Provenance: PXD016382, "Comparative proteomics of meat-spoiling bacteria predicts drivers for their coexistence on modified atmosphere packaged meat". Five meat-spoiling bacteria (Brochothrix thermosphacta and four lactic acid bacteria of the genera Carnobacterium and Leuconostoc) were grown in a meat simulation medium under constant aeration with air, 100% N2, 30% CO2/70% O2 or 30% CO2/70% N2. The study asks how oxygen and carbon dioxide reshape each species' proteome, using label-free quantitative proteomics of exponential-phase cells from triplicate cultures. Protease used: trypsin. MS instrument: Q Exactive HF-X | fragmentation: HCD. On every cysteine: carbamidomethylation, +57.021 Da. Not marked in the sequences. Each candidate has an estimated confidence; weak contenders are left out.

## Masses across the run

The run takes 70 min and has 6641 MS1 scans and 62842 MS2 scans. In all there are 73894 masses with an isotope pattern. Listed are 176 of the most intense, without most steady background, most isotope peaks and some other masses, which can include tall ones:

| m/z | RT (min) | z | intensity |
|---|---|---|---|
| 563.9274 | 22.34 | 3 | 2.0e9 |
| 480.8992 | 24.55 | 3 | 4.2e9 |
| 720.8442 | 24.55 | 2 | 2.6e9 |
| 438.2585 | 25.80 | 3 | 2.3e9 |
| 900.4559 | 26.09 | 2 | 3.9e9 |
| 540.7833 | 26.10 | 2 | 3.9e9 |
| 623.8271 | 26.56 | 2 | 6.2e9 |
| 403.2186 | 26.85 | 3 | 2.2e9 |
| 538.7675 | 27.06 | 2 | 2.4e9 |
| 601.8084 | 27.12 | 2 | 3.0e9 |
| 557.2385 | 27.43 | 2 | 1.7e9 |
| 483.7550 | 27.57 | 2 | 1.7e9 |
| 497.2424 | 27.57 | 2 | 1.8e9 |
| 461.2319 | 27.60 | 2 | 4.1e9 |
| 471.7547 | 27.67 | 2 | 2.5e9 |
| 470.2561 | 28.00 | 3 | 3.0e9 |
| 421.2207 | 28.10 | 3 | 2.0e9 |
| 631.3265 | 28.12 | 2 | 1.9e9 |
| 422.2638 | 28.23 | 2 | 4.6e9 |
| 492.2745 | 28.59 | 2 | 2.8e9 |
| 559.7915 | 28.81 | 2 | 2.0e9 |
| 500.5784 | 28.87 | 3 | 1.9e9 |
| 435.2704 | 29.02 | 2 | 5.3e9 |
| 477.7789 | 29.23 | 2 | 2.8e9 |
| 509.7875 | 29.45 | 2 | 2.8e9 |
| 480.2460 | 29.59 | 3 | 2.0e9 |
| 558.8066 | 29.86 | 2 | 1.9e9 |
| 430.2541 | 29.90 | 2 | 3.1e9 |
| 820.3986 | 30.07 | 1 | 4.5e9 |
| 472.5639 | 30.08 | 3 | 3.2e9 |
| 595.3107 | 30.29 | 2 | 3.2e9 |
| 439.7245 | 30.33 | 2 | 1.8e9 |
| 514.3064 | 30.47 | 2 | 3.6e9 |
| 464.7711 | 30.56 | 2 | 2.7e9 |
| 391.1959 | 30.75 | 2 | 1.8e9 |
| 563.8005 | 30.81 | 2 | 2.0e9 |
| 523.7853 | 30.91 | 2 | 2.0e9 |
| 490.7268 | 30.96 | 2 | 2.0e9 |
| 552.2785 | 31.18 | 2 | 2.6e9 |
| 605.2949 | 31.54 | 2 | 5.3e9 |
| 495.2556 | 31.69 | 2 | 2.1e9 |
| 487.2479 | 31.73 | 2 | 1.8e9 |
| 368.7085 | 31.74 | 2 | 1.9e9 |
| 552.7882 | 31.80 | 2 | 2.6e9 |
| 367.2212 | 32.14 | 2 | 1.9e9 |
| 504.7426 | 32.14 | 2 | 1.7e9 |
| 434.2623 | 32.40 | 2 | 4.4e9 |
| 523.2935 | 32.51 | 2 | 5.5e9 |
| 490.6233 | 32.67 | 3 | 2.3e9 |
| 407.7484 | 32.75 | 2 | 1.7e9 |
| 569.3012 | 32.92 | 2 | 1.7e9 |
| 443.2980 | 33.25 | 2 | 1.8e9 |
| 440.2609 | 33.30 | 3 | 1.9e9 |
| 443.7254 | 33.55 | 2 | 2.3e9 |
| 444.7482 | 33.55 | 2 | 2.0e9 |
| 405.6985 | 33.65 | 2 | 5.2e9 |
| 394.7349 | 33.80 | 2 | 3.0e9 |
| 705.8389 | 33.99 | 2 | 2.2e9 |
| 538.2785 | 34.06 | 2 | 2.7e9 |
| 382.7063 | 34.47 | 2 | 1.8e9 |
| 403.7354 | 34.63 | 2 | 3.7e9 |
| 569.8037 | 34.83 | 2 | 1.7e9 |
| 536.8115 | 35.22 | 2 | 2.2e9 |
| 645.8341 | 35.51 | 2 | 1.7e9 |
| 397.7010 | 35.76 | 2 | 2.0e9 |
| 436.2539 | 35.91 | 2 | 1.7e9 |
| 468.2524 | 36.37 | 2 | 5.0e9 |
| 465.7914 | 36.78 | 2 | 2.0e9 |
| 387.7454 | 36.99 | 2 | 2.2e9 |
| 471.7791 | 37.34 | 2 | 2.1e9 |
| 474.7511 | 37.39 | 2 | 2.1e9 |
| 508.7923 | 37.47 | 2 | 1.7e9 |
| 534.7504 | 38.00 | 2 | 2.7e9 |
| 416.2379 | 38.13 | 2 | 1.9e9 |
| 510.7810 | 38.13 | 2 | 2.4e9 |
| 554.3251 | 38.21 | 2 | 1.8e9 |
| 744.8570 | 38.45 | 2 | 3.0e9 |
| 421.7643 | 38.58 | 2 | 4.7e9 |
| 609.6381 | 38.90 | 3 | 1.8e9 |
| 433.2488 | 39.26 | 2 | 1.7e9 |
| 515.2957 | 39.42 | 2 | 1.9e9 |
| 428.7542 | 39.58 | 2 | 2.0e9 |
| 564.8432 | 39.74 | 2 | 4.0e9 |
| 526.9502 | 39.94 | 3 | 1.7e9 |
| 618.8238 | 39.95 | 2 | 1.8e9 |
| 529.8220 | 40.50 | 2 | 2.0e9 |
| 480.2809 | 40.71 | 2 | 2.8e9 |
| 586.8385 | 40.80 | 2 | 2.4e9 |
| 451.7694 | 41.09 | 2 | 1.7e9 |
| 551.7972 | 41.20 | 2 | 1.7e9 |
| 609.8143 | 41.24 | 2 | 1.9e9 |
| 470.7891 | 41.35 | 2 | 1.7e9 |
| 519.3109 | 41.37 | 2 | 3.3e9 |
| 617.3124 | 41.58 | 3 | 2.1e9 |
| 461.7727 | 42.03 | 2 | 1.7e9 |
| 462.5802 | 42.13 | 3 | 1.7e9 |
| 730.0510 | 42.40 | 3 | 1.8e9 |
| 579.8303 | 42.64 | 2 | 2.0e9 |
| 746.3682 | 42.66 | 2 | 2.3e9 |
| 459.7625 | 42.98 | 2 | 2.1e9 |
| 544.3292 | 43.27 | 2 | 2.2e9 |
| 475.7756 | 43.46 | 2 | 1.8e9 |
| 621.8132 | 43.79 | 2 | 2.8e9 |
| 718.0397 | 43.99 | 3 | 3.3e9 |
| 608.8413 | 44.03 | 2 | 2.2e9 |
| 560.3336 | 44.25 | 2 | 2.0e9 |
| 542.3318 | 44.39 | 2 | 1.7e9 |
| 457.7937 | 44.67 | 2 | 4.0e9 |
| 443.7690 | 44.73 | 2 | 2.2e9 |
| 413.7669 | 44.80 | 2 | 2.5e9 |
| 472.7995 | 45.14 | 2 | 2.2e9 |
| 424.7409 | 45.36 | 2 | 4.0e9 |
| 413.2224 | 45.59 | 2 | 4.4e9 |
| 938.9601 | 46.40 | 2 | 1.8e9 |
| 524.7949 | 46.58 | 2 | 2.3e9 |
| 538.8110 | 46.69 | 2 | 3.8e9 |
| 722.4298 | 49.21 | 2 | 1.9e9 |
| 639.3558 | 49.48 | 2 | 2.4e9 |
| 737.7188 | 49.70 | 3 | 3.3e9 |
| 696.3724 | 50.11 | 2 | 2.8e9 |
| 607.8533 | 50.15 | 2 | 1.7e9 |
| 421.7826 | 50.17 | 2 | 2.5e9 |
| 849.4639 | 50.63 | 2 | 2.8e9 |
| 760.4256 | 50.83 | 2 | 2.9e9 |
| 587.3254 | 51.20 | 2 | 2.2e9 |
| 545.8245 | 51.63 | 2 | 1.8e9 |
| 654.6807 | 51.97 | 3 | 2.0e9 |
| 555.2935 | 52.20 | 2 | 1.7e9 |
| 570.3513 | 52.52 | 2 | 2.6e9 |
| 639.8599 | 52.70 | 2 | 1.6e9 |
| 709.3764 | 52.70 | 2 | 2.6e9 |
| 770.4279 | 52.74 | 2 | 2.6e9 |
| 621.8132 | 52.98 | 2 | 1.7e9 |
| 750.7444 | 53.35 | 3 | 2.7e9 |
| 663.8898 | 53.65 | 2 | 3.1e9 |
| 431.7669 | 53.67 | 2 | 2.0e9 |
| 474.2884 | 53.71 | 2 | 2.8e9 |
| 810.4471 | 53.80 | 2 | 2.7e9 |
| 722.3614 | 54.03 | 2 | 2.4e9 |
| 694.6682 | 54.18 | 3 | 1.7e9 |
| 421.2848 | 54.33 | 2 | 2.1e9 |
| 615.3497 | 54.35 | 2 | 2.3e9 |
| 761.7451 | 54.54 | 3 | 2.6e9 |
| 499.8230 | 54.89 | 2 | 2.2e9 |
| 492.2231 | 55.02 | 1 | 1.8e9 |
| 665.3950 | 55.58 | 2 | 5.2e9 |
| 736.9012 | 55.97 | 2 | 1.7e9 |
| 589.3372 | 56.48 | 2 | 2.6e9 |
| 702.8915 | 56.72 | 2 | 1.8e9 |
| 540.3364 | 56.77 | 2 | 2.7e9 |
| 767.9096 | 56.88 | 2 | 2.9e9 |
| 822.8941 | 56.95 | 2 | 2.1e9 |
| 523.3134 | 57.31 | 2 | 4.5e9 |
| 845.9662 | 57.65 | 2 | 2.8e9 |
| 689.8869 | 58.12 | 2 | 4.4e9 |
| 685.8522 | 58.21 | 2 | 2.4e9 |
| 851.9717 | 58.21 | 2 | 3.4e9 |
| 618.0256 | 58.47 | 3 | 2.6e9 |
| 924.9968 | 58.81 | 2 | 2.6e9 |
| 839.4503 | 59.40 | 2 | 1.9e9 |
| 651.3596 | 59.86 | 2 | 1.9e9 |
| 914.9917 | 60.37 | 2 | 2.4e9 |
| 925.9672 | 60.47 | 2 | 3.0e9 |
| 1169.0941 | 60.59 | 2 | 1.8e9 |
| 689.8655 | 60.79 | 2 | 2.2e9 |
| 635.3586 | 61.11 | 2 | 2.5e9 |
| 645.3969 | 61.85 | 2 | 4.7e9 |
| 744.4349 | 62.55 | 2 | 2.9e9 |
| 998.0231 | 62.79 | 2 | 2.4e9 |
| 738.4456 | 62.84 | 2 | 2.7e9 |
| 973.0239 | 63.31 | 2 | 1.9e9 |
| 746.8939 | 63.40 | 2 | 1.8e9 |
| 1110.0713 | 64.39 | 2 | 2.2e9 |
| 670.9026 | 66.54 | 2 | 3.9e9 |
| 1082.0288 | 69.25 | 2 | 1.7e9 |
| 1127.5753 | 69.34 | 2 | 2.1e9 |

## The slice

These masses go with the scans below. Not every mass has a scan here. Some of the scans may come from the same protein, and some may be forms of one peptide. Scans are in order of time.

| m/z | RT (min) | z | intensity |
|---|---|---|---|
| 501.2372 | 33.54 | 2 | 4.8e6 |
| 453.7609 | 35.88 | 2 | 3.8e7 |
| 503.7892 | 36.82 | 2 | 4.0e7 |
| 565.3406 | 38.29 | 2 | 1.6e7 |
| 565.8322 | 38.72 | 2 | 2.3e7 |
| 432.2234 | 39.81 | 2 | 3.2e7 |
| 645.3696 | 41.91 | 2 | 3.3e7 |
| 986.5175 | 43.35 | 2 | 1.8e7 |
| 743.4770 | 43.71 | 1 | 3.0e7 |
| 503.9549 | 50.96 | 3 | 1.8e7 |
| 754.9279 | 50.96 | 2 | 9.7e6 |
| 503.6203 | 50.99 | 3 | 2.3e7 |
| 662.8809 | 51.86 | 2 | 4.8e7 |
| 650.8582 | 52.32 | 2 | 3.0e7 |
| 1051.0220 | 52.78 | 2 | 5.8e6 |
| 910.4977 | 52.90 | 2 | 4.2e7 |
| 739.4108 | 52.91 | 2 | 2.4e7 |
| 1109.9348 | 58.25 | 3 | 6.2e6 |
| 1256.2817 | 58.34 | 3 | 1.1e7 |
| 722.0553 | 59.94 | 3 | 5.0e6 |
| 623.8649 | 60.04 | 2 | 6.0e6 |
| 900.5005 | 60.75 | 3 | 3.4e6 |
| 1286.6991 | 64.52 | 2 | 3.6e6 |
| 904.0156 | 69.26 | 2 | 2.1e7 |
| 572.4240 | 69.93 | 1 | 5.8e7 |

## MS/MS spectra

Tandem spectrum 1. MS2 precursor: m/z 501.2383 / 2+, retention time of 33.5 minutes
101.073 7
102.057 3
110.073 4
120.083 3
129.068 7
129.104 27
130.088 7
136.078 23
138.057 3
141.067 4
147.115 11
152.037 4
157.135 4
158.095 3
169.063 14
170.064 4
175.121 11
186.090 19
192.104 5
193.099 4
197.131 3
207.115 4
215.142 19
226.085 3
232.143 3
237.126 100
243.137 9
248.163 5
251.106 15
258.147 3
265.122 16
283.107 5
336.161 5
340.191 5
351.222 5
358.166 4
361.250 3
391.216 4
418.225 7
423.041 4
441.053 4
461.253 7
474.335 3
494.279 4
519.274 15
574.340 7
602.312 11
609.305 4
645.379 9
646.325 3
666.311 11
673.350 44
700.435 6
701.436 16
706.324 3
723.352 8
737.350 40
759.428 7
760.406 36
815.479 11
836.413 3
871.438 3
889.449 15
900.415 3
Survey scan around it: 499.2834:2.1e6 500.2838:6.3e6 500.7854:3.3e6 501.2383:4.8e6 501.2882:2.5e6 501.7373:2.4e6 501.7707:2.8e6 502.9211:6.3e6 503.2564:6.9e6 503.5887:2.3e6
Leading candidate: TYAM(+15.99)TGWR
How sure: 99%
Fragment annotation: 237.126 a2+; 673.350 y6-CH4SO+; 737.350 y6+; 136.078 immonium Y; 265.122 b2+; 519.274 y4+; 666.311 y5+; 175.121 y1+; 602.312 y5-CH4SO+; 418.225 y3+; 336.161 b3+; 836.413 y7-CH4SO+; 158.095 y1-NH3+; 900.415 y7+
Probably mixed in: IEDALNATR, 2+, precursor 501.77. Ions: 243.137 b2+; 358.166 b3+; 461.253 y4+; 574.340 y5+; 645.379 y6+; 760.406 y7+; 889.449 y8+

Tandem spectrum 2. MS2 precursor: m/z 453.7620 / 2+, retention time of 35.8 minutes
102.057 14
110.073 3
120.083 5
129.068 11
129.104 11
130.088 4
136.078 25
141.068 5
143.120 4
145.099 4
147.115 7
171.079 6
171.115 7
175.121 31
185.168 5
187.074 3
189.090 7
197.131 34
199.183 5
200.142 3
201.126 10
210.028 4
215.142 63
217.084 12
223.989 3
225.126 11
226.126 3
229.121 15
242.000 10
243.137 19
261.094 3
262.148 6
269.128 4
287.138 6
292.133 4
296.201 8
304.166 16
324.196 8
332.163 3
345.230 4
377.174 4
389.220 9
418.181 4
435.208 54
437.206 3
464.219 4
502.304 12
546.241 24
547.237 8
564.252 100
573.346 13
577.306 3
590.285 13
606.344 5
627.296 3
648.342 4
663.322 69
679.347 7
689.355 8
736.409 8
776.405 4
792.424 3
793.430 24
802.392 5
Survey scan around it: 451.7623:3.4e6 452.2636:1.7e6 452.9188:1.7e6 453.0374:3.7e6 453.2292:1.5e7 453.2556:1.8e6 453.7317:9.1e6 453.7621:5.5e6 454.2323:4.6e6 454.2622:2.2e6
Leading candidate: IGYALGNAK
How sure: 99%
Fragment annotation: 136.078 immonium Y; 793.430 y8+; 573.346 y6+; 502.304 y5+; 129.104 y1-H2O+; 201.126 y2-NH3+; 389.220 y4+; 736.409 y7+; 147.115 y1+; 171.115 b2+; 776.405 y8-NH3+; 130.088 y1-NH3+; 143.120 a2+; 200.142 y2-H2O+

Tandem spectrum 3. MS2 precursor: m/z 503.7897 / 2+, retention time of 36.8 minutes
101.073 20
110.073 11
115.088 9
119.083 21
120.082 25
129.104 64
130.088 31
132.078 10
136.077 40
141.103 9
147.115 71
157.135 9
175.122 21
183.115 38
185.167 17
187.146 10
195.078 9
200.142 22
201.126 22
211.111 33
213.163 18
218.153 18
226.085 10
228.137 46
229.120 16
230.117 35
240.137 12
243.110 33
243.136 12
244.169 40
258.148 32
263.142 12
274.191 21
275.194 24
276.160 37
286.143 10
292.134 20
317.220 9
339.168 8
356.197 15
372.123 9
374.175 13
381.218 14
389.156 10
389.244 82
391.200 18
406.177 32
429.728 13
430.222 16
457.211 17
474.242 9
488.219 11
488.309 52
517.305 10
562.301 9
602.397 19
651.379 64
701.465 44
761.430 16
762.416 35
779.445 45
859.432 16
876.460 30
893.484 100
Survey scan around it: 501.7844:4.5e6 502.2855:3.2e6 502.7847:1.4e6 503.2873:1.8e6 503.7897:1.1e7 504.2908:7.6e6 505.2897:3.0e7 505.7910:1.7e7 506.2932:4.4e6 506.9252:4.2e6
Leading candidate: INQYVLEK
How sure: 99%
Fragment annotation: 893.484 y7+; 389.244 y3+; 147.115 y1+; 129.104 y1-H2O+; 651.379 y5+; 488.309 y4+; 228.137 b2+; 779.445 y6+; 136.077 immonium Y; 276.160 y2+; 762.416 y6-NH3+; 243.110 int(NQ); 211.111 b2-NH3+; 258.148 y2-H2O+; 406.177 int(NQY); 130.088 y1-NH3+; 876.460 y7-NH3+; 200.142 a2+; 292.134 int(QY); 101.073 immonium Q; 213.163 int(VL); 391.200 int(QYV); 185.167 int(VL-CO); 761.430 y6-H2O+; 356.197 b3+; 381.218 y6-H2O++; 263.142 int(YV); 243.136 int(LE); 339.168 b3-NH3+

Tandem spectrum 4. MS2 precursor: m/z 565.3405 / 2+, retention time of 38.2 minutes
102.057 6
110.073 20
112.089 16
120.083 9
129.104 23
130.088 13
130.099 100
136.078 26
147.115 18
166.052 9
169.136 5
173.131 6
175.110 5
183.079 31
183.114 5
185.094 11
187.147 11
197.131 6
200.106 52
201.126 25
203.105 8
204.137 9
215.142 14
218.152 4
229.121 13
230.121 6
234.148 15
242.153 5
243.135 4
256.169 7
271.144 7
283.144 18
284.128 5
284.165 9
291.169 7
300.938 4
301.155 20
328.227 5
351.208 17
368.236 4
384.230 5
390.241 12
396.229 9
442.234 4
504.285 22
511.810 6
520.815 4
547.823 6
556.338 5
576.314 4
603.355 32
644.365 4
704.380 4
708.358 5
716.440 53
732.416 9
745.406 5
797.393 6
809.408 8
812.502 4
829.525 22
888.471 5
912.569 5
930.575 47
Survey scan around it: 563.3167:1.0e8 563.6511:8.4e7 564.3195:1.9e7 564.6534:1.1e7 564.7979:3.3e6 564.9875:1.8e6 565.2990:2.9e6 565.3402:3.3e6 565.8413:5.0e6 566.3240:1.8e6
Leading candidate: AQTILVNGVSK
How sure: 99%
Fragment annotation: 716.440 y7+; 200.106 b2+; 930.575 y9+; 603.355 y6+; 183.079 b2-NH3+; 129.104 y1-H2O+; 504.285 y5+; 829.525 y8+; 301.155 b3+; 147.115 y1+; 283.144 b3-H2O+; 234.148 y2+; 215.142 int(TI); 130.088 y1-NH3+; 390.241 y4+; 187.147 int(TI-CO); 396.229 b4-H2O+; 271.144 int(VNG); 197.131 int(TI-H2O); 384.230 int(LVNG); 328.227 int(TIL); 556.338 precursor-H2O++; 912.569 y9-H2O+; 284.128 b3-NH3+; 812.502 y8-NH3+; 520.815 y10-H2O++

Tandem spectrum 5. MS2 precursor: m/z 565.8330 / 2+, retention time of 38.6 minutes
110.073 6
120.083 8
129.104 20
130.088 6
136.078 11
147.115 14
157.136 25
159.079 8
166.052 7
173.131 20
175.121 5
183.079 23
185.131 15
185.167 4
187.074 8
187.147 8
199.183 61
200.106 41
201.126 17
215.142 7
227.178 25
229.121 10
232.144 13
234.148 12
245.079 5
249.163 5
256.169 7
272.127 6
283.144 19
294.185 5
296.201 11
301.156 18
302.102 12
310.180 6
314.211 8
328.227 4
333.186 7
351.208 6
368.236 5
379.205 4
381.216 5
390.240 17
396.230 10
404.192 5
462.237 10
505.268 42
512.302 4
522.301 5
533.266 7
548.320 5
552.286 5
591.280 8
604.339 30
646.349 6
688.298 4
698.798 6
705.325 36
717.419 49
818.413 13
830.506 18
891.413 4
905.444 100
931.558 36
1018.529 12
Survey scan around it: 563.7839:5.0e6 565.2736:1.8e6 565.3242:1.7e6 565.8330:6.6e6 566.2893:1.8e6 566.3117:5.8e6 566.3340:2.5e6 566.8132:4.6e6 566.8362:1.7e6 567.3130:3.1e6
Relative to scan 4, this peptide measures about 0.98 Da heavier. Shared peaks include that scan's b2+, b3+, y1+, y2+ and y4+. Shifted by that mass: that scan's y5+ to 505.268, y6+ to 604.339, y7+ to 717.419, y8+ to 830.506, y9+ to 931.558.
Leading candidate: AQTILVN(+0.98)GVSK
How sure: 99%
Fragment annotation: 717.419 y7+; 505.268 y5+; 200.106 b2+; 931.558 y9+; 604.339 y6+; 183.079 b2-NH3+; 129.104 y1-H2O+; 283.144 b3-H2O+; 830.506 y8+; 301.156 b3+; 390.240 y4+; 147.115 y1+; 234.148 y2+; 396.230 b4-H2O+; 272.127 int(VN(+0.98)G); 130.088 y1-NH3+; 328.227 int(TIL)

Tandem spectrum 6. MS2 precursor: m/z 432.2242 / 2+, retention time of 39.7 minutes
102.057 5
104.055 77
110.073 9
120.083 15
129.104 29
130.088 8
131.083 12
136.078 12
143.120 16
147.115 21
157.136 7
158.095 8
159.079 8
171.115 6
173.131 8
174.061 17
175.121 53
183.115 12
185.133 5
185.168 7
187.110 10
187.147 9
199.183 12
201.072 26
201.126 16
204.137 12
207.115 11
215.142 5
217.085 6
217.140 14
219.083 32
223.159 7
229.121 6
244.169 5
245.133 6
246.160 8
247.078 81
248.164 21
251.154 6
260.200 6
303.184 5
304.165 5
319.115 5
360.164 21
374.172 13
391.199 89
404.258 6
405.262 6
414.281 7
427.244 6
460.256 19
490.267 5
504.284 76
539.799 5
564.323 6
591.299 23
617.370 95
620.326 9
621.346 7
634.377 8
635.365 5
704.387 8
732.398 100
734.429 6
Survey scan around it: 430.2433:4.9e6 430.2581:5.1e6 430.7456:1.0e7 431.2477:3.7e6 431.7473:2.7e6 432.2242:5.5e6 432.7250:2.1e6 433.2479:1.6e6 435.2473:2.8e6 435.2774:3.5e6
Leading candidate: MDLISER
How sure: 99%
Fragment annotation: 732.398 y6+; 617.370 y5+; 391.199 y3+; 247.078 b2+; 104.055 immonium M; 504.284 y4+; 175.121 y1+; 219.083 a2+; 360.164 b3+; 201.126 int(IS); 374.172 y3-NH3+; 183.115 int(IS-H2O); 158.095 y1-NH3+; 173.131 int(IS-CO); 217.085 int(SE); 229.121 int(DL); 304.165 y2+; 102.057 immonium E

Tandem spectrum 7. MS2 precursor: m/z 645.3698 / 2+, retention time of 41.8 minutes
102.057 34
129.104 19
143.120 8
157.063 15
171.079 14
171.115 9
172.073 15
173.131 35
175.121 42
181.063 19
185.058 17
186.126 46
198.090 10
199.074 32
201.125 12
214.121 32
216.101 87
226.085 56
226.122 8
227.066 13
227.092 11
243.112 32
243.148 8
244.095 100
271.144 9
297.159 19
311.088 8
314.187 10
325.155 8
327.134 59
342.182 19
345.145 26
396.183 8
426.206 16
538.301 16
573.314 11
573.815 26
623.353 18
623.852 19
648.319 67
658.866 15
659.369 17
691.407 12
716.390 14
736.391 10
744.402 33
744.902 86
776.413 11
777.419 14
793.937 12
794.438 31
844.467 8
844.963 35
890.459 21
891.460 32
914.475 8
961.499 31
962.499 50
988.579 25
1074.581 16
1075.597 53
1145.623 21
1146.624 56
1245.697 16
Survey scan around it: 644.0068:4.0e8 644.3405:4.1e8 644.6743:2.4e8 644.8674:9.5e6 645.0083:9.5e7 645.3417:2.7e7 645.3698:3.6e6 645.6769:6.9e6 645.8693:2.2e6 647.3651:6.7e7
Leading candidate: NVSPSITLATSAK selected as M+1
How sure: 55%
Alternatives: none of these (prob. 45%)
Fragment annotation: 186.126 a2+; 214.121 b2+; 988.579 y10+; 129.104 y1-H2O+; 691.407 y7+; 201.125 y2-NH3+

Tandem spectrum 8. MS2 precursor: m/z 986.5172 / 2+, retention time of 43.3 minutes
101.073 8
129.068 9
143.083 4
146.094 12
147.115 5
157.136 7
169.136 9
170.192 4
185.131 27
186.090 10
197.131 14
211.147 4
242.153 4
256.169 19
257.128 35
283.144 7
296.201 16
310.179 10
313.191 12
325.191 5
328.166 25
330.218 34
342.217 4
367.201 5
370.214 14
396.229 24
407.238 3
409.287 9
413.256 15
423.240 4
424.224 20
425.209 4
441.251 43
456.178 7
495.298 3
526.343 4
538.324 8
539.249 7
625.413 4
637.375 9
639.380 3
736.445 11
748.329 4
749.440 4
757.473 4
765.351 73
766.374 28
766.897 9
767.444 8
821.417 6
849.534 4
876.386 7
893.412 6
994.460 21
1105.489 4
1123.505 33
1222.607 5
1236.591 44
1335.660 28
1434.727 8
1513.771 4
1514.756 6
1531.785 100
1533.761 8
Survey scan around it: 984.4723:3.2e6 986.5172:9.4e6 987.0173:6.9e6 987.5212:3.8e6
Leading candidate: LAAGQPVVIETQPENDYK
How sure: 99%
Fragment annotation: 1531.785 y13+; 765.351 y6+; 1236.591 y10+; 441.251 b5+; 257.128 int(AGQ); 1123.505 y9+; 1335.660 y11+; 185.131 b2+; 328.166 int(AAGQ); 994.460 y8+; 424.224 b5-NH3+; 256.169 b3+; 296.201 int(PVV); 413.256 a5+; 197.131 int(PV); 313.191 b4+; 736.445 b8+; 186.090 int(GQ); 310.179 y2+; 409.287 int(PVVI); 637.375 b7+; 169.136 int(PV-CO); 129.068 int(AG); 1434.727 y12+; 101.073 immonium Q; 876.386 y7-NH3+; 456.178 int(PEND); 539.249 y4+; 157.136 a2+; 283.144 int(GQP); 893.412 y7+; 1514.756 y13-NH3+; 821.417 y14-H2O++; 325.191 int(QPV); 147.115 y1+; 1105.489 y9-H2O+; 143.083 int(AA); 748.329 y6-NH3+; 849.534 b9+; 425.209 y3+; 423.240 b5-H2O+; 1513.771 y13-H2O+; 639.380 int(PVVIET)

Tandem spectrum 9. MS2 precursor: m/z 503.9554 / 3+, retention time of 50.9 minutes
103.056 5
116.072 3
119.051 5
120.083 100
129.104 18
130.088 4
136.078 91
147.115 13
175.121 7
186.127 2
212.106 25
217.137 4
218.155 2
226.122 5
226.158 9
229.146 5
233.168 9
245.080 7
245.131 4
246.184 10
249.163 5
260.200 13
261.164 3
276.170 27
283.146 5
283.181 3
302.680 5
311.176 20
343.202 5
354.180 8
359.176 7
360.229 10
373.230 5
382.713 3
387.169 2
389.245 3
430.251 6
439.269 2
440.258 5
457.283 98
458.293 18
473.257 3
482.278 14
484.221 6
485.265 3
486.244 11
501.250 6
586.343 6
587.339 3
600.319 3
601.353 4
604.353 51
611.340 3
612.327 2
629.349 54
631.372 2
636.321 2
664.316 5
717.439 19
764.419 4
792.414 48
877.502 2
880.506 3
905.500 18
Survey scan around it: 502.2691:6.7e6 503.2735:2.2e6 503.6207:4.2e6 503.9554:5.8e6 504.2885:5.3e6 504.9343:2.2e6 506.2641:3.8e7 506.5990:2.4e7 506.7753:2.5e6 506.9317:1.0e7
Leading candidate: KPQGAFYLFPNVK selected as M+1
How sure: 99%
Fragment annotation: 120.083 immonium F; 457.283 y4+; 136.078 immonium Y; 629.349 b6+; 604.353 y5+; 792.414 b7+; 212.106 int(PN); 311.176 int(PNV); 717.439 y6+; 129.104 y1-H2O+; 905.500 b8+; 482.278 b5+; 147.115 y1+; 246.184 y2+; 360.229 y3+; 233.168 int(LF-CO); 226.158 b2+; 354.180 int(PQGA); 359.176 int(FPN); 501.250 int(PQGAF); 283.146 int(PQG); 440.258 y4-NH3+; 664.316 int(PQGAFY); 343.202 y3-NH3+; 229.146 y4++; 302.680 y5++; 226.122 int(PQ); 130.088 y1-NH3+; 764.419 a7+; 245.131 int(FP); 601.353 a6+; 217.137 int(FP-CO); 880.506 y7+; 261.164 int(LF); 611.340 b6-H2O+; 877.502 a8+; 439.269 y4-H2O+; 612.327 b6-NH3+

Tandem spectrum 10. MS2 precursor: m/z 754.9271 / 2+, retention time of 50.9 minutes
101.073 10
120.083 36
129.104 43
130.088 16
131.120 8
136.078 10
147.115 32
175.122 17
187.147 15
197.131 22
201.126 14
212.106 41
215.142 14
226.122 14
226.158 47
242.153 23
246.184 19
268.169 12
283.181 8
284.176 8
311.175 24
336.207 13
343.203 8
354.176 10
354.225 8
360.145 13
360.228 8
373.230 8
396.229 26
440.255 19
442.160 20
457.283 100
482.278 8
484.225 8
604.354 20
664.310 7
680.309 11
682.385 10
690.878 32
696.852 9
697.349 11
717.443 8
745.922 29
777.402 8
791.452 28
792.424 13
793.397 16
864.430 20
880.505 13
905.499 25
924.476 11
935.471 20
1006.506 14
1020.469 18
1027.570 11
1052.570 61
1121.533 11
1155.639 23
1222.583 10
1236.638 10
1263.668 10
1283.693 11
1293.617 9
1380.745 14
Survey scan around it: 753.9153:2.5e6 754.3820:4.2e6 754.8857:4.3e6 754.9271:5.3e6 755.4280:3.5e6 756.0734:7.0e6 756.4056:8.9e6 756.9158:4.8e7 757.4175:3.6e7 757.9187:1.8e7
Leading candidate: KPQGAFYLFPNVK
How sure: 99%
Fragment annotation: 457.283 y4+; 1052.570 b9+; 226.158 b2+; 129.104 y1-H2O+; 212.106 int(PN); 120.083 immonium F; 147.115 y1+; 690.878 y12++; 745.922 precursor-H2O++; 905.499 b8+; 311.175 int(PNV); 1155.639 y10+; 604.354 y5+; 440.255 y4-NH3+; 246.184 y2+; 130.088 y1-NH3+; 226.122 int(PQ); 1380.745 y12+; 336.207 b3-H2O+; 880.505 y7+; 1283.693 y11+; 1027.570 y8+; 101.073 immonium Q; 136.078 immonium Y; 1263.668 b11+; 343.203 y3-NH3+; 482.278 b5+; 360.228 y3+; 717.443 y6+
Probably mixed in: LTATDAAAINEFDR, 2+, precursor 754.38. Ions: 175.122 y1+; 215.142 b2+; 680.309 y5+; 793.397 y6+; 864.430 y7+; 935.471 y8+; 1006.506 y9+; 1121.533 y10+; 1222.583 y11+; 1293.617 y12+

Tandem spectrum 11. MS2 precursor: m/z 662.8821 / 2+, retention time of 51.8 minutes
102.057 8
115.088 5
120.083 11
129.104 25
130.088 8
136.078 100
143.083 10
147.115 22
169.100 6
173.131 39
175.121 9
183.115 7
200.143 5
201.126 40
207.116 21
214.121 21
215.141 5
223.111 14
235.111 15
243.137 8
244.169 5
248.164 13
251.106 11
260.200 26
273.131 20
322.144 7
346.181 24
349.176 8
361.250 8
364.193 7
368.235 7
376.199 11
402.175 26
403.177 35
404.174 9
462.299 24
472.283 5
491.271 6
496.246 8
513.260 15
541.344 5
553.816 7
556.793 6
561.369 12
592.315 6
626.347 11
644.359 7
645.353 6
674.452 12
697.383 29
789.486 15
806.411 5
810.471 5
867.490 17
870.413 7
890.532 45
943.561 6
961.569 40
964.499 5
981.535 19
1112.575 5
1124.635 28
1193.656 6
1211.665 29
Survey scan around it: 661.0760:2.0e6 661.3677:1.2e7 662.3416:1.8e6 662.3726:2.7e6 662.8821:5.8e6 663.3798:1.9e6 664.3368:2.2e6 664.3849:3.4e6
Leading candidate: ISYATDLVTLTK
How sure: 99%
Fragment annotation: 136.078 immonium Y; 890.532 y8+; 201.126 b2+; 961.569 y9+; 173.131 a2+; 1211.665 y11+; 1124.635 y10+; 129.104 y1-H2O+; 346.181 b3-H2O+; 462.299 y4+; 147.115 y1+; 207.116 int(YA-CO); 789.486 y7+; 235.111 int(YA); 223.111 int(SY-CO); 248.164 y2+; 674.452 y6+; 561.369 y5+; 251.106 int(SY); 130.088 y1-NH3+; 361.250 y3+; 553.816 y10-H2O++; 364.193 b3+; 183.115 b2-H2O+; 322.144 int(SYA); 1193.656 y11-H2O+; 943.561 y9-H2O+; 472.283 y9-H2O++; 215.141 int(TL)

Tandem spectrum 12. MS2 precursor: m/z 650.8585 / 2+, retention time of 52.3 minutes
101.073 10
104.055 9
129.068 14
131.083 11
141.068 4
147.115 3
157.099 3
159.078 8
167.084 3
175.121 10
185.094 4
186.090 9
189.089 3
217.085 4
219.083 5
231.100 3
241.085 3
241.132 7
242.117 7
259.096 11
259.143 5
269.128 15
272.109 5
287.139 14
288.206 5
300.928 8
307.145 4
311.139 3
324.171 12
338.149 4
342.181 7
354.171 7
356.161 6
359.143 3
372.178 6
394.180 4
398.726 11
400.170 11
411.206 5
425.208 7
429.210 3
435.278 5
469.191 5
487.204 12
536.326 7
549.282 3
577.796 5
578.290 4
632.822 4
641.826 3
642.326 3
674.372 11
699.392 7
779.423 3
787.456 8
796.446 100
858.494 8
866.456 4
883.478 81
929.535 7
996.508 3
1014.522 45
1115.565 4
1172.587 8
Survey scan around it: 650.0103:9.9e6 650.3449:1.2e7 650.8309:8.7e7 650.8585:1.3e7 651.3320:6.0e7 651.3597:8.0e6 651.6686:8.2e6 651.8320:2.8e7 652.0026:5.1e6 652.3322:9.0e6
Leading candidate: EELAAIGNWAVK
How sure: 90%
Fragment annotation: 674.372 y6+; 259.096 b2+; 858.494 y8+; 787.456 y7+; 354.171 b3-H2O+; 425.208 b4-H2O+; 929.535 y9+; 372.178 b3+; 231.100 a2+; 147.115 y1+; 241.085 b2-H2O+
Probably mixed in: GAGTMSPYTFLR, 2+, precursor 650.83. Ions: 129.068 b2+; 175.121 y1+; 186.090 b3+; 287.139 b4+; 288.206 y2+; 435.278 y3+; 536.326 y4+; 699.392 y5+; 796.446 y6+; 883.478 y7+; 1014.522 y8+; 1115.565 y9+; 1172.587 y10+

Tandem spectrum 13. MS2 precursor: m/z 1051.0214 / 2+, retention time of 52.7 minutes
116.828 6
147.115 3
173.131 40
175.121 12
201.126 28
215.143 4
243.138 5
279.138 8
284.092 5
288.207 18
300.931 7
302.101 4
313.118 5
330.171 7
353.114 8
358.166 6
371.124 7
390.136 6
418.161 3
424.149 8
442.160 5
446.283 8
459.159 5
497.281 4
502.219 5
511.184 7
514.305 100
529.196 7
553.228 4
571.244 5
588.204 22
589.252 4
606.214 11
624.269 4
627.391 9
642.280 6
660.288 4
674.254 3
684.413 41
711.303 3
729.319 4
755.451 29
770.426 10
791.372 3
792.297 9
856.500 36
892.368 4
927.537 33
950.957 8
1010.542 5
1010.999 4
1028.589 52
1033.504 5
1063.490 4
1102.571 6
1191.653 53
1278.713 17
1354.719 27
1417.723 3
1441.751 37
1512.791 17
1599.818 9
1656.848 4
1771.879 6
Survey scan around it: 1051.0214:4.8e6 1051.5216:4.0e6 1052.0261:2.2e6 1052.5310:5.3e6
Leading candidate: SIEN(+0.98)GSASYYTATAGLPELR
How sure: 99%
Fragment annotation: 514.305 y4+; 1191.653 y11+; 1028.589 y10+; 684.413 y6+; 173.131 a2+; 1441.751 y13+; 856.500 y8+; 927.537 y9+; 755.451 y7+; 201.126 b2+; 1354.719 y12+; 288.207 y2+; 1512.791 y14+; 175.121 y1+; 1599.818 y15+; 627.391 y5+; 950.957 y18++; 330.171 b3+; 1771.879 y17+; 358.166 int(IEN(+0.98)); 642.280 b7-H2O+; 571.244 b6-H2O+; 284.092 int(EN(+0.98)G-H2O); 243.138 int(IE); 502.219 b5+; 729.319 b8-H2O+; 302.101 int(EN(+0.98)G); 1656.848 y16+; 660.288 b7+; 497.281 y4-NH3+; 215.143 int(IE-CO); 589.252 b6+

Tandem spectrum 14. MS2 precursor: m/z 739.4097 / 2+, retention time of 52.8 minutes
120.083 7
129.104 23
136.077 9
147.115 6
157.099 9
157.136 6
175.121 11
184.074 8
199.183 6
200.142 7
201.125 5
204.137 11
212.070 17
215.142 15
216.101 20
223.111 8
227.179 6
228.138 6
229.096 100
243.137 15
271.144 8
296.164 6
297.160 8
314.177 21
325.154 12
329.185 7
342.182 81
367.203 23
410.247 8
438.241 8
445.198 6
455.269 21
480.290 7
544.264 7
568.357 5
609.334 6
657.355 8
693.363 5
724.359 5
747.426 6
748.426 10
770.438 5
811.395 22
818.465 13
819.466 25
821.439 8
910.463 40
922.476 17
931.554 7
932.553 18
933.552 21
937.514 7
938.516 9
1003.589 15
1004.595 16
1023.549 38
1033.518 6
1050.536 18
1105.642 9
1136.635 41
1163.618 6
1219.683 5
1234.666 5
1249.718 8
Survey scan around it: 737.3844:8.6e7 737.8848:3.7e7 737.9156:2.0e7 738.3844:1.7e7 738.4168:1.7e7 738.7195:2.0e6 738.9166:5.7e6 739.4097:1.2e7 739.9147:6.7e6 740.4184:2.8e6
Leading candidate: NNILIVSDEIYGK
How sure: 99%
Fragment annotation: 229.096 b2+; 342.182 b3+; 1136.635 y10+; 910.463 y8+; 1023.549 y9+; 367.203 y3+; 129.104 y1-H2O+; 811.395 y7+; 455.269 b4+; 212.070 b2-NH3+; 325.154 b3-NH3+; 204.137 y2+; 136.077 immonium Y; 1249.718 y11+; 438.241 b4-NH3+; 200.142 int(NI-CO); 480.290 y4+; 609.334 y5+; 228.138 int(NI); 445.198 int(SDEI); 147.115 y1+; 227.179 int(IL); 199.183 int(IL-CO); 568.357 b5+; 724.359 y6+
Probably mixed in: ELAIQTQEELFR, 2+, precursor 738.90. Ions: 175.121 y1+; 243.137 b2+; 314.177 b3+; 693.363 y5+; 922.476 y7+; 1050.536 y8+; 1163.618 y9+; 1234.666 y10+

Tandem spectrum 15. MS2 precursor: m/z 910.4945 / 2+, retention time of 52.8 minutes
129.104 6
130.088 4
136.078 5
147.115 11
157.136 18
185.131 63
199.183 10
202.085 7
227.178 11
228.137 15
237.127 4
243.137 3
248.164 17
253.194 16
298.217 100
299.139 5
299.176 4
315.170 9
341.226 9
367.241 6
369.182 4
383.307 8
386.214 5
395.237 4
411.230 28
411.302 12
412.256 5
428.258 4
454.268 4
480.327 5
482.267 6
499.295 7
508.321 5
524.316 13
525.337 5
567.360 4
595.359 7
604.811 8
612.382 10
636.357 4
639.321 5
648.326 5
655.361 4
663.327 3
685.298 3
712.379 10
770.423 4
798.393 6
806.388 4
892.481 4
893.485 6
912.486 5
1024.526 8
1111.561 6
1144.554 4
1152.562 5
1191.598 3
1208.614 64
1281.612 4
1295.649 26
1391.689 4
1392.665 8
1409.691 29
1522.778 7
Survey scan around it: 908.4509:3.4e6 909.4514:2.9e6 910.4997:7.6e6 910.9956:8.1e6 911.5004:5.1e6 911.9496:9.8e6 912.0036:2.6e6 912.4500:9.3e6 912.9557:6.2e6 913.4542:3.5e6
Leading candidate: ALLLNSPSNPTGMIYTK
How sure: 99%
Fragment annotation: 298.217 b3+; 1208.614 y11+; 185.131 b2+; 1409.691 y13+; 411.230 y3+; 1295.649 y12+; 157.136 a2+; 248.164 y2+; 228.137 int(LN); 524.316 y4+; 411.302 b4+; 227.178 int(LL); 147.115 y1+; 199.183 int(LL-CO); 712.379 y6+; 612.382 b6+; 315.170 int(LNS); 1024.526 y9+; 604.811 y11++; 1392.665 y13-NH3+; 383.307 a4+; 202.085 int(NS); 595.359 b6-NH3+; 1522.778 y14+; 129.104 y1-H2O+; 1111.561 y10+; 893.485 b9-NH3+; 639.321 y12-H2O++; 508.321 b5-NH3+; 299.139 int(NSP); 136.078 immonium Y; 648.326 y12++; 130.088 y1-NH3+; 1391.689 y13-H2O+; 428.258 int(LLNS); 655.361 y5+; 1191.598 y11-NH3+; 663.327 int(PTGMIY)

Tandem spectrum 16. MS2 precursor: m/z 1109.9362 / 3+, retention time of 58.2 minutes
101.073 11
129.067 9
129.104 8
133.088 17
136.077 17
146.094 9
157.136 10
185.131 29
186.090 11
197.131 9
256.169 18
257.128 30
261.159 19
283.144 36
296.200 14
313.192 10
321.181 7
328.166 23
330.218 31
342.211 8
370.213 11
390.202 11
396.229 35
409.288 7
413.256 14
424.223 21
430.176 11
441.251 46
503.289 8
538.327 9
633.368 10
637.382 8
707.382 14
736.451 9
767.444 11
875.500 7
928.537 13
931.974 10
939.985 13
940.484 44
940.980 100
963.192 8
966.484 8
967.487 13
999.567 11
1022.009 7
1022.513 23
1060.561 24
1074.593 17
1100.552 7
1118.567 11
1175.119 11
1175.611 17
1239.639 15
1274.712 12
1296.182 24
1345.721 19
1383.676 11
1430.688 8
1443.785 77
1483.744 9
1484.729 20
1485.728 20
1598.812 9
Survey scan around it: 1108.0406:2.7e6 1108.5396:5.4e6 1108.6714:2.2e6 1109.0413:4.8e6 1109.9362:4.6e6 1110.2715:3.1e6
Leading candidate: LAAGQPVVIETQPENDYKVTVAQLEAQLSSK selected as M+1
How sure: 90%
Fragment annotation: 1443.785 y26++; 441.251 b5+; 283.144 int(GQP); 257.128 int(AGQ); 185.131 b2+; 1296.182 y23++; 1060.561 y19++; 328.166 int(AAGQ); 424.223 b5-NH3+; 1345.721 y24++; 256.169 b3+; 1175.611 y21++ iso1; 136.077 immonium Y; 1074.593 y10+; 1239.639 y22++; 413.256 a5+; 296.200 int(PVV); 1274.712 y12+; 101.073 immonium Q; 1175.119 y21++; 633.368 y6+; 157.136 a2+; 313.192 b4+; 736.451 b8+; 637.382 b7+; 129.104 y1-H2O+; 875.500 y8+; 321.181 y3+; 409.288 int(PVVI)

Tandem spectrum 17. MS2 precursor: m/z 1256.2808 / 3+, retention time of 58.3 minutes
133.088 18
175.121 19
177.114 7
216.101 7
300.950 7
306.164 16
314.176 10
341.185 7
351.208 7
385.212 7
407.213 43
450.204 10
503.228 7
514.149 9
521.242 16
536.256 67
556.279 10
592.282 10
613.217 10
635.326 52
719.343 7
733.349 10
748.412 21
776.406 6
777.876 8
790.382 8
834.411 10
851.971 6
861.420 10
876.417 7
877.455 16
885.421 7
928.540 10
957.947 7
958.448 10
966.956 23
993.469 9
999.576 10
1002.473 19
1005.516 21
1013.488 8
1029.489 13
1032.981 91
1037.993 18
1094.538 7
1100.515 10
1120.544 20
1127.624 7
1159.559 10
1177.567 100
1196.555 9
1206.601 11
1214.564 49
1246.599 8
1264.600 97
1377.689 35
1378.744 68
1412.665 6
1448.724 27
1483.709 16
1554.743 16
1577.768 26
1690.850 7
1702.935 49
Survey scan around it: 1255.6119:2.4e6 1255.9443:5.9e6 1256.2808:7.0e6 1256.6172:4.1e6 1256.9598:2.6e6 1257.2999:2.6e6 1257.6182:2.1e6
Leading candidate: AMIDVASHSTSNPTAASQYAAIEALSGDQEIVETMR selected as M+2
How sure: 99%
Fragment annotation: 1177.567 y10+; 1264.600 y11+; 536.256 y4+; 635.326 y5+; 1214.564 b12+; 407.213 y3+; 1377.689 y12+; 1448.724 y13+; 1577.768 y14+; 966.956 b19++; 1005.516 y8+; 748.412 y6+; 1120.544 y9+; 1002.473 b20++; 175.121 y1+; 1037.993 b21++; 877.455 y7+; 1554.743 b16+; 306.164 y2+; 1483.709 b15+; 1029.489 b21-NH3++; 1100.515 b11+; 450.204 int(ASQY); 1159.559 y10-H2O+; 556.279 int(PTAASQ); 314.176 int(AIE); 958.448 b19-NH3++; 733.349 b15-H2O++; 993.469 b20-H2O++; 1196.555 b12-H2O+; 777.876 b16++; 1013.488 b10+; 1246.599 y11-H2O+; 876.417 b18-H2O++; 1690.850 y15+; 216.101 int(SQ); 341.185 int(PTAA); 385.212 int(AAIE); 885.421 b18++; 1094.538 b22++; 957.947 b19-H2O++; 1412.665 b14+

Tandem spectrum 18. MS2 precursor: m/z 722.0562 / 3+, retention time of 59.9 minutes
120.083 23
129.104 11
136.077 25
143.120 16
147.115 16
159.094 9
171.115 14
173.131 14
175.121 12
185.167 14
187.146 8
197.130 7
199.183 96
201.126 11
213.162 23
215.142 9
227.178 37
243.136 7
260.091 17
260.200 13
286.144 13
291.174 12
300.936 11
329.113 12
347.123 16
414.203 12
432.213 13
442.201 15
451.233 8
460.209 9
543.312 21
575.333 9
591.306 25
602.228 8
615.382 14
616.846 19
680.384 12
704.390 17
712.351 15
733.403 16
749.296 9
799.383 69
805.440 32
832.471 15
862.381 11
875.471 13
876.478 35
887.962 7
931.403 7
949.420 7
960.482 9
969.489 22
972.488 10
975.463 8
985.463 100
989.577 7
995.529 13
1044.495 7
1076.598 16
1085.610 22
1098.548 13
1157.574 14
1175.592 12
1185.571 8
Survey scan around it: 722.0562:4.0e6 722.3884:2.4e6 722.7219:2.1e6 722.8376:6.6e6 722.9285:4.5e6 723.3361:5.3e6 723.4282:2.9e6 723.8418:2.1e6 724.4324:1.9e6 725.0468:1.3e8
Leading candidate: LIYN(+0.98)GHEFISIATISDEIK
How sure: 80%
Alternatives: LIYN(+0.98)GHEFISIATLSDEIK (prob. 15%)
Fragment annotation (first sequence): 199.183 a2+; 227.178 b2+; 876.478 y8+; 805.440 y7+; 136.077 immonium Y; 591.306 y5+; 120.083 immonium F; 969.489 y17++; 704.390 y6+; 1076.598 y10+; 733.403 y13++; 147.115 y1+; 1157.574 b10-H2O+; 260.200 y2+; 1175.592 b10+; 129.104 y1-H2O+; 960.482 y17-H2O++; 975.463 b8+; 887.962 y16++

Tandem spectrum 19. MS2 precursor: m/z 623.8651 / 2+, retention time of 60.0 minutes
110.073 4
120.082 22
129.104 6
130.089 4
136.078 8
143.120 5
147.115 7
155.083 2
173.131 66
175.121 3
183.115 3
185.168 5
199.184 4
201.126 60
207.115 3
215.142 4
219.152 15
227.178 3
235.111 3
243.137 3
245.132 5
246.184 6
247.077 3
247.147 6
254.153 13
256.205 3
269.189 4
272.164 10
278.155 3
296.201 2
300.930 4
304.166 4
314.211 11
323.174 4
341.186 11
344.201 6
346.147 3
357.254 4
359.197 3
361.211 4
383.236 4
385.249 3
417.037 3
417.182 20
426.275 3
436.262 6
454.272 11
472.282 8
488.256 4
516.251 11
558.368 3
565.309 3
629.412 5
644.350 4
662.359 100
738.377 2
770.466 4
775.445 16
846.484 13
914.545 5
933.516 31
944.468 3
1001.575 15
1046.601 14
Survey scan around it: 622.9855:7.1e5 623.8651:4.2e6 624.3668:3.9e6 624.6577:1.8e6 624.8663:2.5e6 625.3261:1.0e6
Leading candidate: SLLSAIPGFDVK
How sure: 99%
Fragment annotation: 662.359 y6+; 173.131 a2+; 201.126 b2+; 933.516 y9+; 120.082 immonium F; 417.182 int(PGFD); 775.445 y7+; 1046.601 y10+; 254.153 int(LSA-H2O); 846.484 y8+; 516.251 int(PGFDV); 454.272 b5-H2O+; 314.211 b3+; 272.164 int(LSA); 472.282 b5+; 147.115 y1+; 246.184 y2+; 129.104 y1-H2O+; 199.184 int(LL-CO); 644.350 y6-H2O+; 361.211 y3+; 383.236 b4-H2O+; 130.089 y1-NH3+; 385.249 int(LLSA); 565.309 y5+; 227.178 int(LL); 183.115 b2-H2O+; 155.083 int(PG); 296.201 b3-H2O+

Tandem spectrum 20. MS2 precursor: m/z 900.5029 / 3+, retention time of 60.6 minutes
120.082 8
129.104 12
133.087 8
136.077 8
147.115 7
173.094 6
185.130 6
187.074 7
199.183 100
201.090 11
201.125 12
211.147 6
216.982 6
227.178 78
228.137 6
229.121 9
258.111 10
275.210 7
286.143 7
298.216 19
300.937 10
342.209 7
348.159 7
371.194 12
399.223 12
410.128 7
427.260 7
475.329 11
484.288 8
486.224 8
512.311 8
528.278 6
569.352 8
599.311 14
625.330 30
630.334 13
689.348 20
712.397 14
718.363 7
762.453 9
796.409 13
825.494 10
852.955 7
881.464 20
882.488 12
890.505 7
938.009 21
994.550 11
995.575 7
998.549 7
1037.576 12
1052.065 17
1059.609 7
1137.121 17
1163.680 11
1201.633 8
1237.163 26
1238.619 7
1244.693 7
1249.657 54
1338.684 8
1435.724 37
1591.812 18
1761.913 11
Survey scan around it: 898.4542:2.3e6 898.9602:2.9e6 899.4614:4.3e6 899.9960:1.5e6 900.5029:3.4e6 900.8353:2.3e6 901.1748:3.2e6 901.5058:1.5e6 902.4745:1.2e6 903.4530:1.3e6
Leading candidate: LLAEGIDIIGLGVGEPDFQTADSIKK
How sure: 99%
Fragment annotation: 199.183 a2+; 227.178 b2+; 1249.657 y11+; 1435.724 y13+; 625.330 y11++; 1237.163 y24++; 938.009 y18++; 881.464 y17++; 298.216 b3+; 1591.812 y15+; 1137.121 y22++; 1052.065 y20++; 712.397 b7+; 796.409 y15++; 201.125 int(SI); 129.104 y1-H2O+; 371.194 int(LAEG); 1037.576 y9+; 994.550 y19++; 1761.913 y17+; 475.329 y4+; 201.090 int(AE); 258.111 int(AEG); 229.121 int(ID); 120.082 immonium F; 1201.633 y23++; 484.288 b5+; 718.363 y13++; 147.115 y1+; 286.143 int(GID); 275.210 y2+; 342.209 int(IDI); 852.955 y16++; 427.260 b4+; 187.074 int(EG); 890.505 y8+; 173.094 int(TA); 185.130 int(LA); 228.137 int(GLG)

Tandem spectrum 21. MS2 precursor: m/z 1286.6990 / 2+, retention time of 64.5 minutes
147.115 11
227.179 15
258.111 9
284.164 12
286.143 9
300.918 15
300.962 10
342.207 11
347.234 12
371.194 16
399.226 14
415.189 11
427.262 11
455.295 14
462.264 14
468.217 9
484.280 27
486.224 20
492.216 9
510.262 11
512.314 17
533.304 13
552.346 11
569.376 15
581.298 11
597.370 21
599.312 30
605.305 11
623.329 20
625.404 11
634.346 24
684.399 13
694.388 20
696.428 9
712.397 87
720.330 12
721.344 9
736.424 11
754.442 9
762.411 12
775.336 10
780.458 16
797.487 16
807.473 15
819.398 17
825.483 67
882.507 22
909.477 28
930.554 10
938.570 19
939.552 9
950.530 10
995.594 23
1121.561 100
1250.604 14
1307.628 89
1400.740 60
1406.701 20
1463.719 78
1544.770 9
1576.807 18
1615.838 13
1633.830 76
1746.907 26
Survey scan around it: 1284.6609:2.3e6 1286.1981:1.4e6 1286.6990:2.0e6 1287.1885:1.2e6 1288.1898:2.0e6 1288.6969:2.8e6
Leading candidate: LLAEGIDIIGLGVGEPDFQTADSIK selected as M+1
How sure: 99%
Fragment annotation: 1121.561 y10+; 1307.628 y12+; 712.397 b7+; 1463.719 y14+; 1633.830 y16+; 825.483 b8+; 909.477 y8+; 484.280 b5+; 1746.907 y17+; 634.346 y6+; 995.594 b10+; 597.370 b6+; 694.388 b7-H2O+; 1406.701 y13+; 938.570 b9+; 1576.807 y15+; 797.487 a8+; 807.473 b8-H2O+; 569.376 a6+; 227.179 b2+; 462.264 y4+; 399.226 int(GIDI); 455.295 int(IDII); 1250.604 y11+; 533.304 y5+; 684.399 a7+; 762.411 y7+; 347.234 y3+; 427.262 b4+; 147.115 y1+; 415.189 int(EGID); 342.207 int(IDI); 492.216 int(DFQT); 286.143 int(GID); 258.111 int(AEG)

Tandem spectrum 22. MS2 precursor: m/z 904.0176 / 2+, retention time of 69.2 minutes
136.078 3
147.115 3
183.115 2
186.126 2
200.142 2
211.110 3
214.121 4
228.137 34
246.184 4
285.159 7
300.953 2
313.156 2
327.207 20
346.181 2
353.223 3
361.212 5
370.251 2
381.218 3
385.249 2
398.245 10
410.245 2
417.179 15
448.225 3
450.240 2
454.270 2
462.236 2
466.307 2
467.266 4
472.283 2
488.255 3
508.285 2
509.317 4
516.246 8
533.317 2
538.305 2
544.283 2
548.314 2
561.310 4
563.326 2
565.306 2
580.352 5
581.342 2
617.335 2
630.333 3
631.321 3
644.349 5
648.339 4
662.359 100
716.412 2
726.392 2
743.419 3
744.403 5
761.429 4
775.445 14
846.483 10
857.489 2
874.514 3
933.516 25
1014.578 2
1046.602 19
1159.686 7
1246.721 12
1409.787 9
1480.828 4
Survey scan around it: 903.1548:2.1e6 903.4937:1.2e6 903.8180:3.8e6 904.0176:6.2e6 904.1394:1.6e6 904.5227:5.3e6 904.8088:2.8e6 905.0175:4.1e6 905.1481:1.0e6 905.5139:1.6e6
Relative to scan 19, this peptide measures about 560.31 Da heavier. The peaks in common include scan 19's y2+, y3+, y5+, y6+, y7+, y8+, y9+ and y10+. Shifted by that mass: scan 19's b2+ to 761.429 (b7+ here), b3+ to 874.514 (b8+ here).
Leading candidate: LNVAYSLLSAIPGFDVK
How sure: 99%
Fragment annotation: 662.359 y6+; 228.137 b2+; 933.516 y9+; 327.207 b3+; 1046.602 y10+; 417.179 int(PGFD); 775.445 y7+; 1246.721 y12+; 846.483 y8+; 398.245 b4+; 1409.787 y13+; 285.159 int(NVA); 1159.686 y11+; 361.212 y3+; 580.352 y11++; 644.349 y6-H2O+; 744.403 b7-NH3+; 246.184 y2+; 1480.828 y14+; 467.266 y9++; 761.429 b7+; 214.121 int(NV); 561.310 b5+; 648.339 b6+; 743.419 b7-H2O+; 630.333 b6-H2O+; 136.078 immonium Y; 874.514 b8+; 448.225 int(NVAY); 631.321 b6-NH3+; 381.218 b4-NH3+; 147.115 y1+; 211.110 b2-NH3+; 565.306 y5+; 857.489 b8-NH3+; 1014.578 b10-H2O+; 533.317 a5+; 544.283 b5-NH3+; 385.249 int(LLSA); 370.251 a4+; 508.285 y4+; 186.126 int(NV-CO); 200.142 a2+

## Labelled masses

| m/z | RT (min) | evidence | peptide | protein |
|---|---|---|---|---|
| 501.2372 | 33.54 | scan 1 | TYAM(+15.99)TGWR | Aminotransferase (A0AAW9K716) |
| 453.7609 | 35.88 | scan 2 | IGYALGNAK | Aminotransferase (A0AAW9K716) |
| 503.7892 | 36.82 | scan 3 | INQYVLEK | Aminotransferase (A0AAW9K716) |
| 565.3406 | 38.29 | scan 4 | AQTILVNGVSK | Aminotransferase (A0AAW9K716) |
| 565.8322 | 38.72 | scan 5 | AQTILVN(+0.98)GVSK | Aminotransferase (A0AAW9K716) |
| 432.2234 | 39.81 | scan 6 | MDLISER | Aminotransferase (A0AAW9K716) |
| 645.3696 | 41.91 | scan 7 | NVSPSITLATSAK selected as M+1 (uncertain) | Aminotransferase (A0AAW9K716), if the peptide is right |
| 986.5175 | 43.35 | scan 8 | LAAGQPVVIETQPENDYK | Aminotransferase (A0AAW9K716) |
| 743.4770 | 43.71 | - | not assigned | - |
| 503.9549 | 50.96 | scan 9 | KPQGAFYLFPNVK selected as M+1 | Aminotransferase (A0AAW9K716) |
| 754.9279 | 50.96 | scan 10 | KPQGAFYLFPNVK | Aminotransferase (A0AAW9K716) |
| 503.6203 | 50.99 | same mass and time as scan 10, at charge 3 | KPQGAFYLFPNVK | Aminotransferase (A0AAW9K716) |
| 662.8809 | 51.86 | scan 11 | ISYATDLVTLTK | Aminotransferase (A0AAW9K716) |
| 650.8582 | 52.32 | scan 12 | EELAAIGNWAVK | Aminotransferase (A0AAW9K716) |
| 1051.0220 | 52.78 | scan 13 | SIEN(+0.98)GSASYYTATAGLPELR | Aminotransferase (A0AAW9K716) |
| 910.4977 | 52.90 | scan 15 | ALLLNSPSNPTGMIYTK | Aminotransferase (A0AAW9K716) |
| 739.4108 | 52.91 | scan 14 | NNILIVSDEIYGK | Aminotransferase (A0AAW9K716) |
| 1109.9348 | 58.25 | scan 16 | LAAGQPVVIETQPENDYKVTVAQLEAQLSSK selected as M+1 | Aminotransferase (A0AAW9K716) |
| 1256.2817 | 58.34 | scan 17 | AMIDVASHSTSNPTAASQYAAIEALSGDQEIVETMR selected as M+2 | Aminotransferase (A0AAW9K716) |
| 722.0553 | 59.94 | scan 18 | LIYN(+0.98)GHEFISIATISDEIK (I or L uncertain) | Aminotransferase (A0AAW9K716) |
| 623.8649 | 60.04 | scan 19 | SLLSAIPGFDVK | Aminotransferase (A0AAW9K716) |
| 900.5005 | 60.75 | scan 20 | LLAEGIDIIGLGVGEPDFQTADSIKK | Aminotransferase (A0AAW9K716) |
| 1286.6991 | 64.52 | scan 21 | LLAEGIDIIGLGVGEPDFQTADSIK selected as M+1 | Aminotransferase (A0AAW9K716) |
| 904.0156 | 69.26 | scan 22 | LNVAYSLLSAIPGFDVK | Aminotransferase (A0AAW9K716) |
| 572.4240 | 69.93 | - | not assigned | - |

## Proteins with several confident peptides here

- Scans 1, 2, 3, 4, 5, 6, 8, 9, 10, 11, 12, 13, 14, 15, 16, 17, 18, 19, 20, 21 and 22: 19 peptides of Aminotransferase (RAK27_17660, A0AAW9K716). These scans cover residues 1-7, 26-51, 56-75, 135-165, 168-256, 260-295, 302-331, 371-382 and 387-394 of its 397 residues. Scan 7 may belong here too.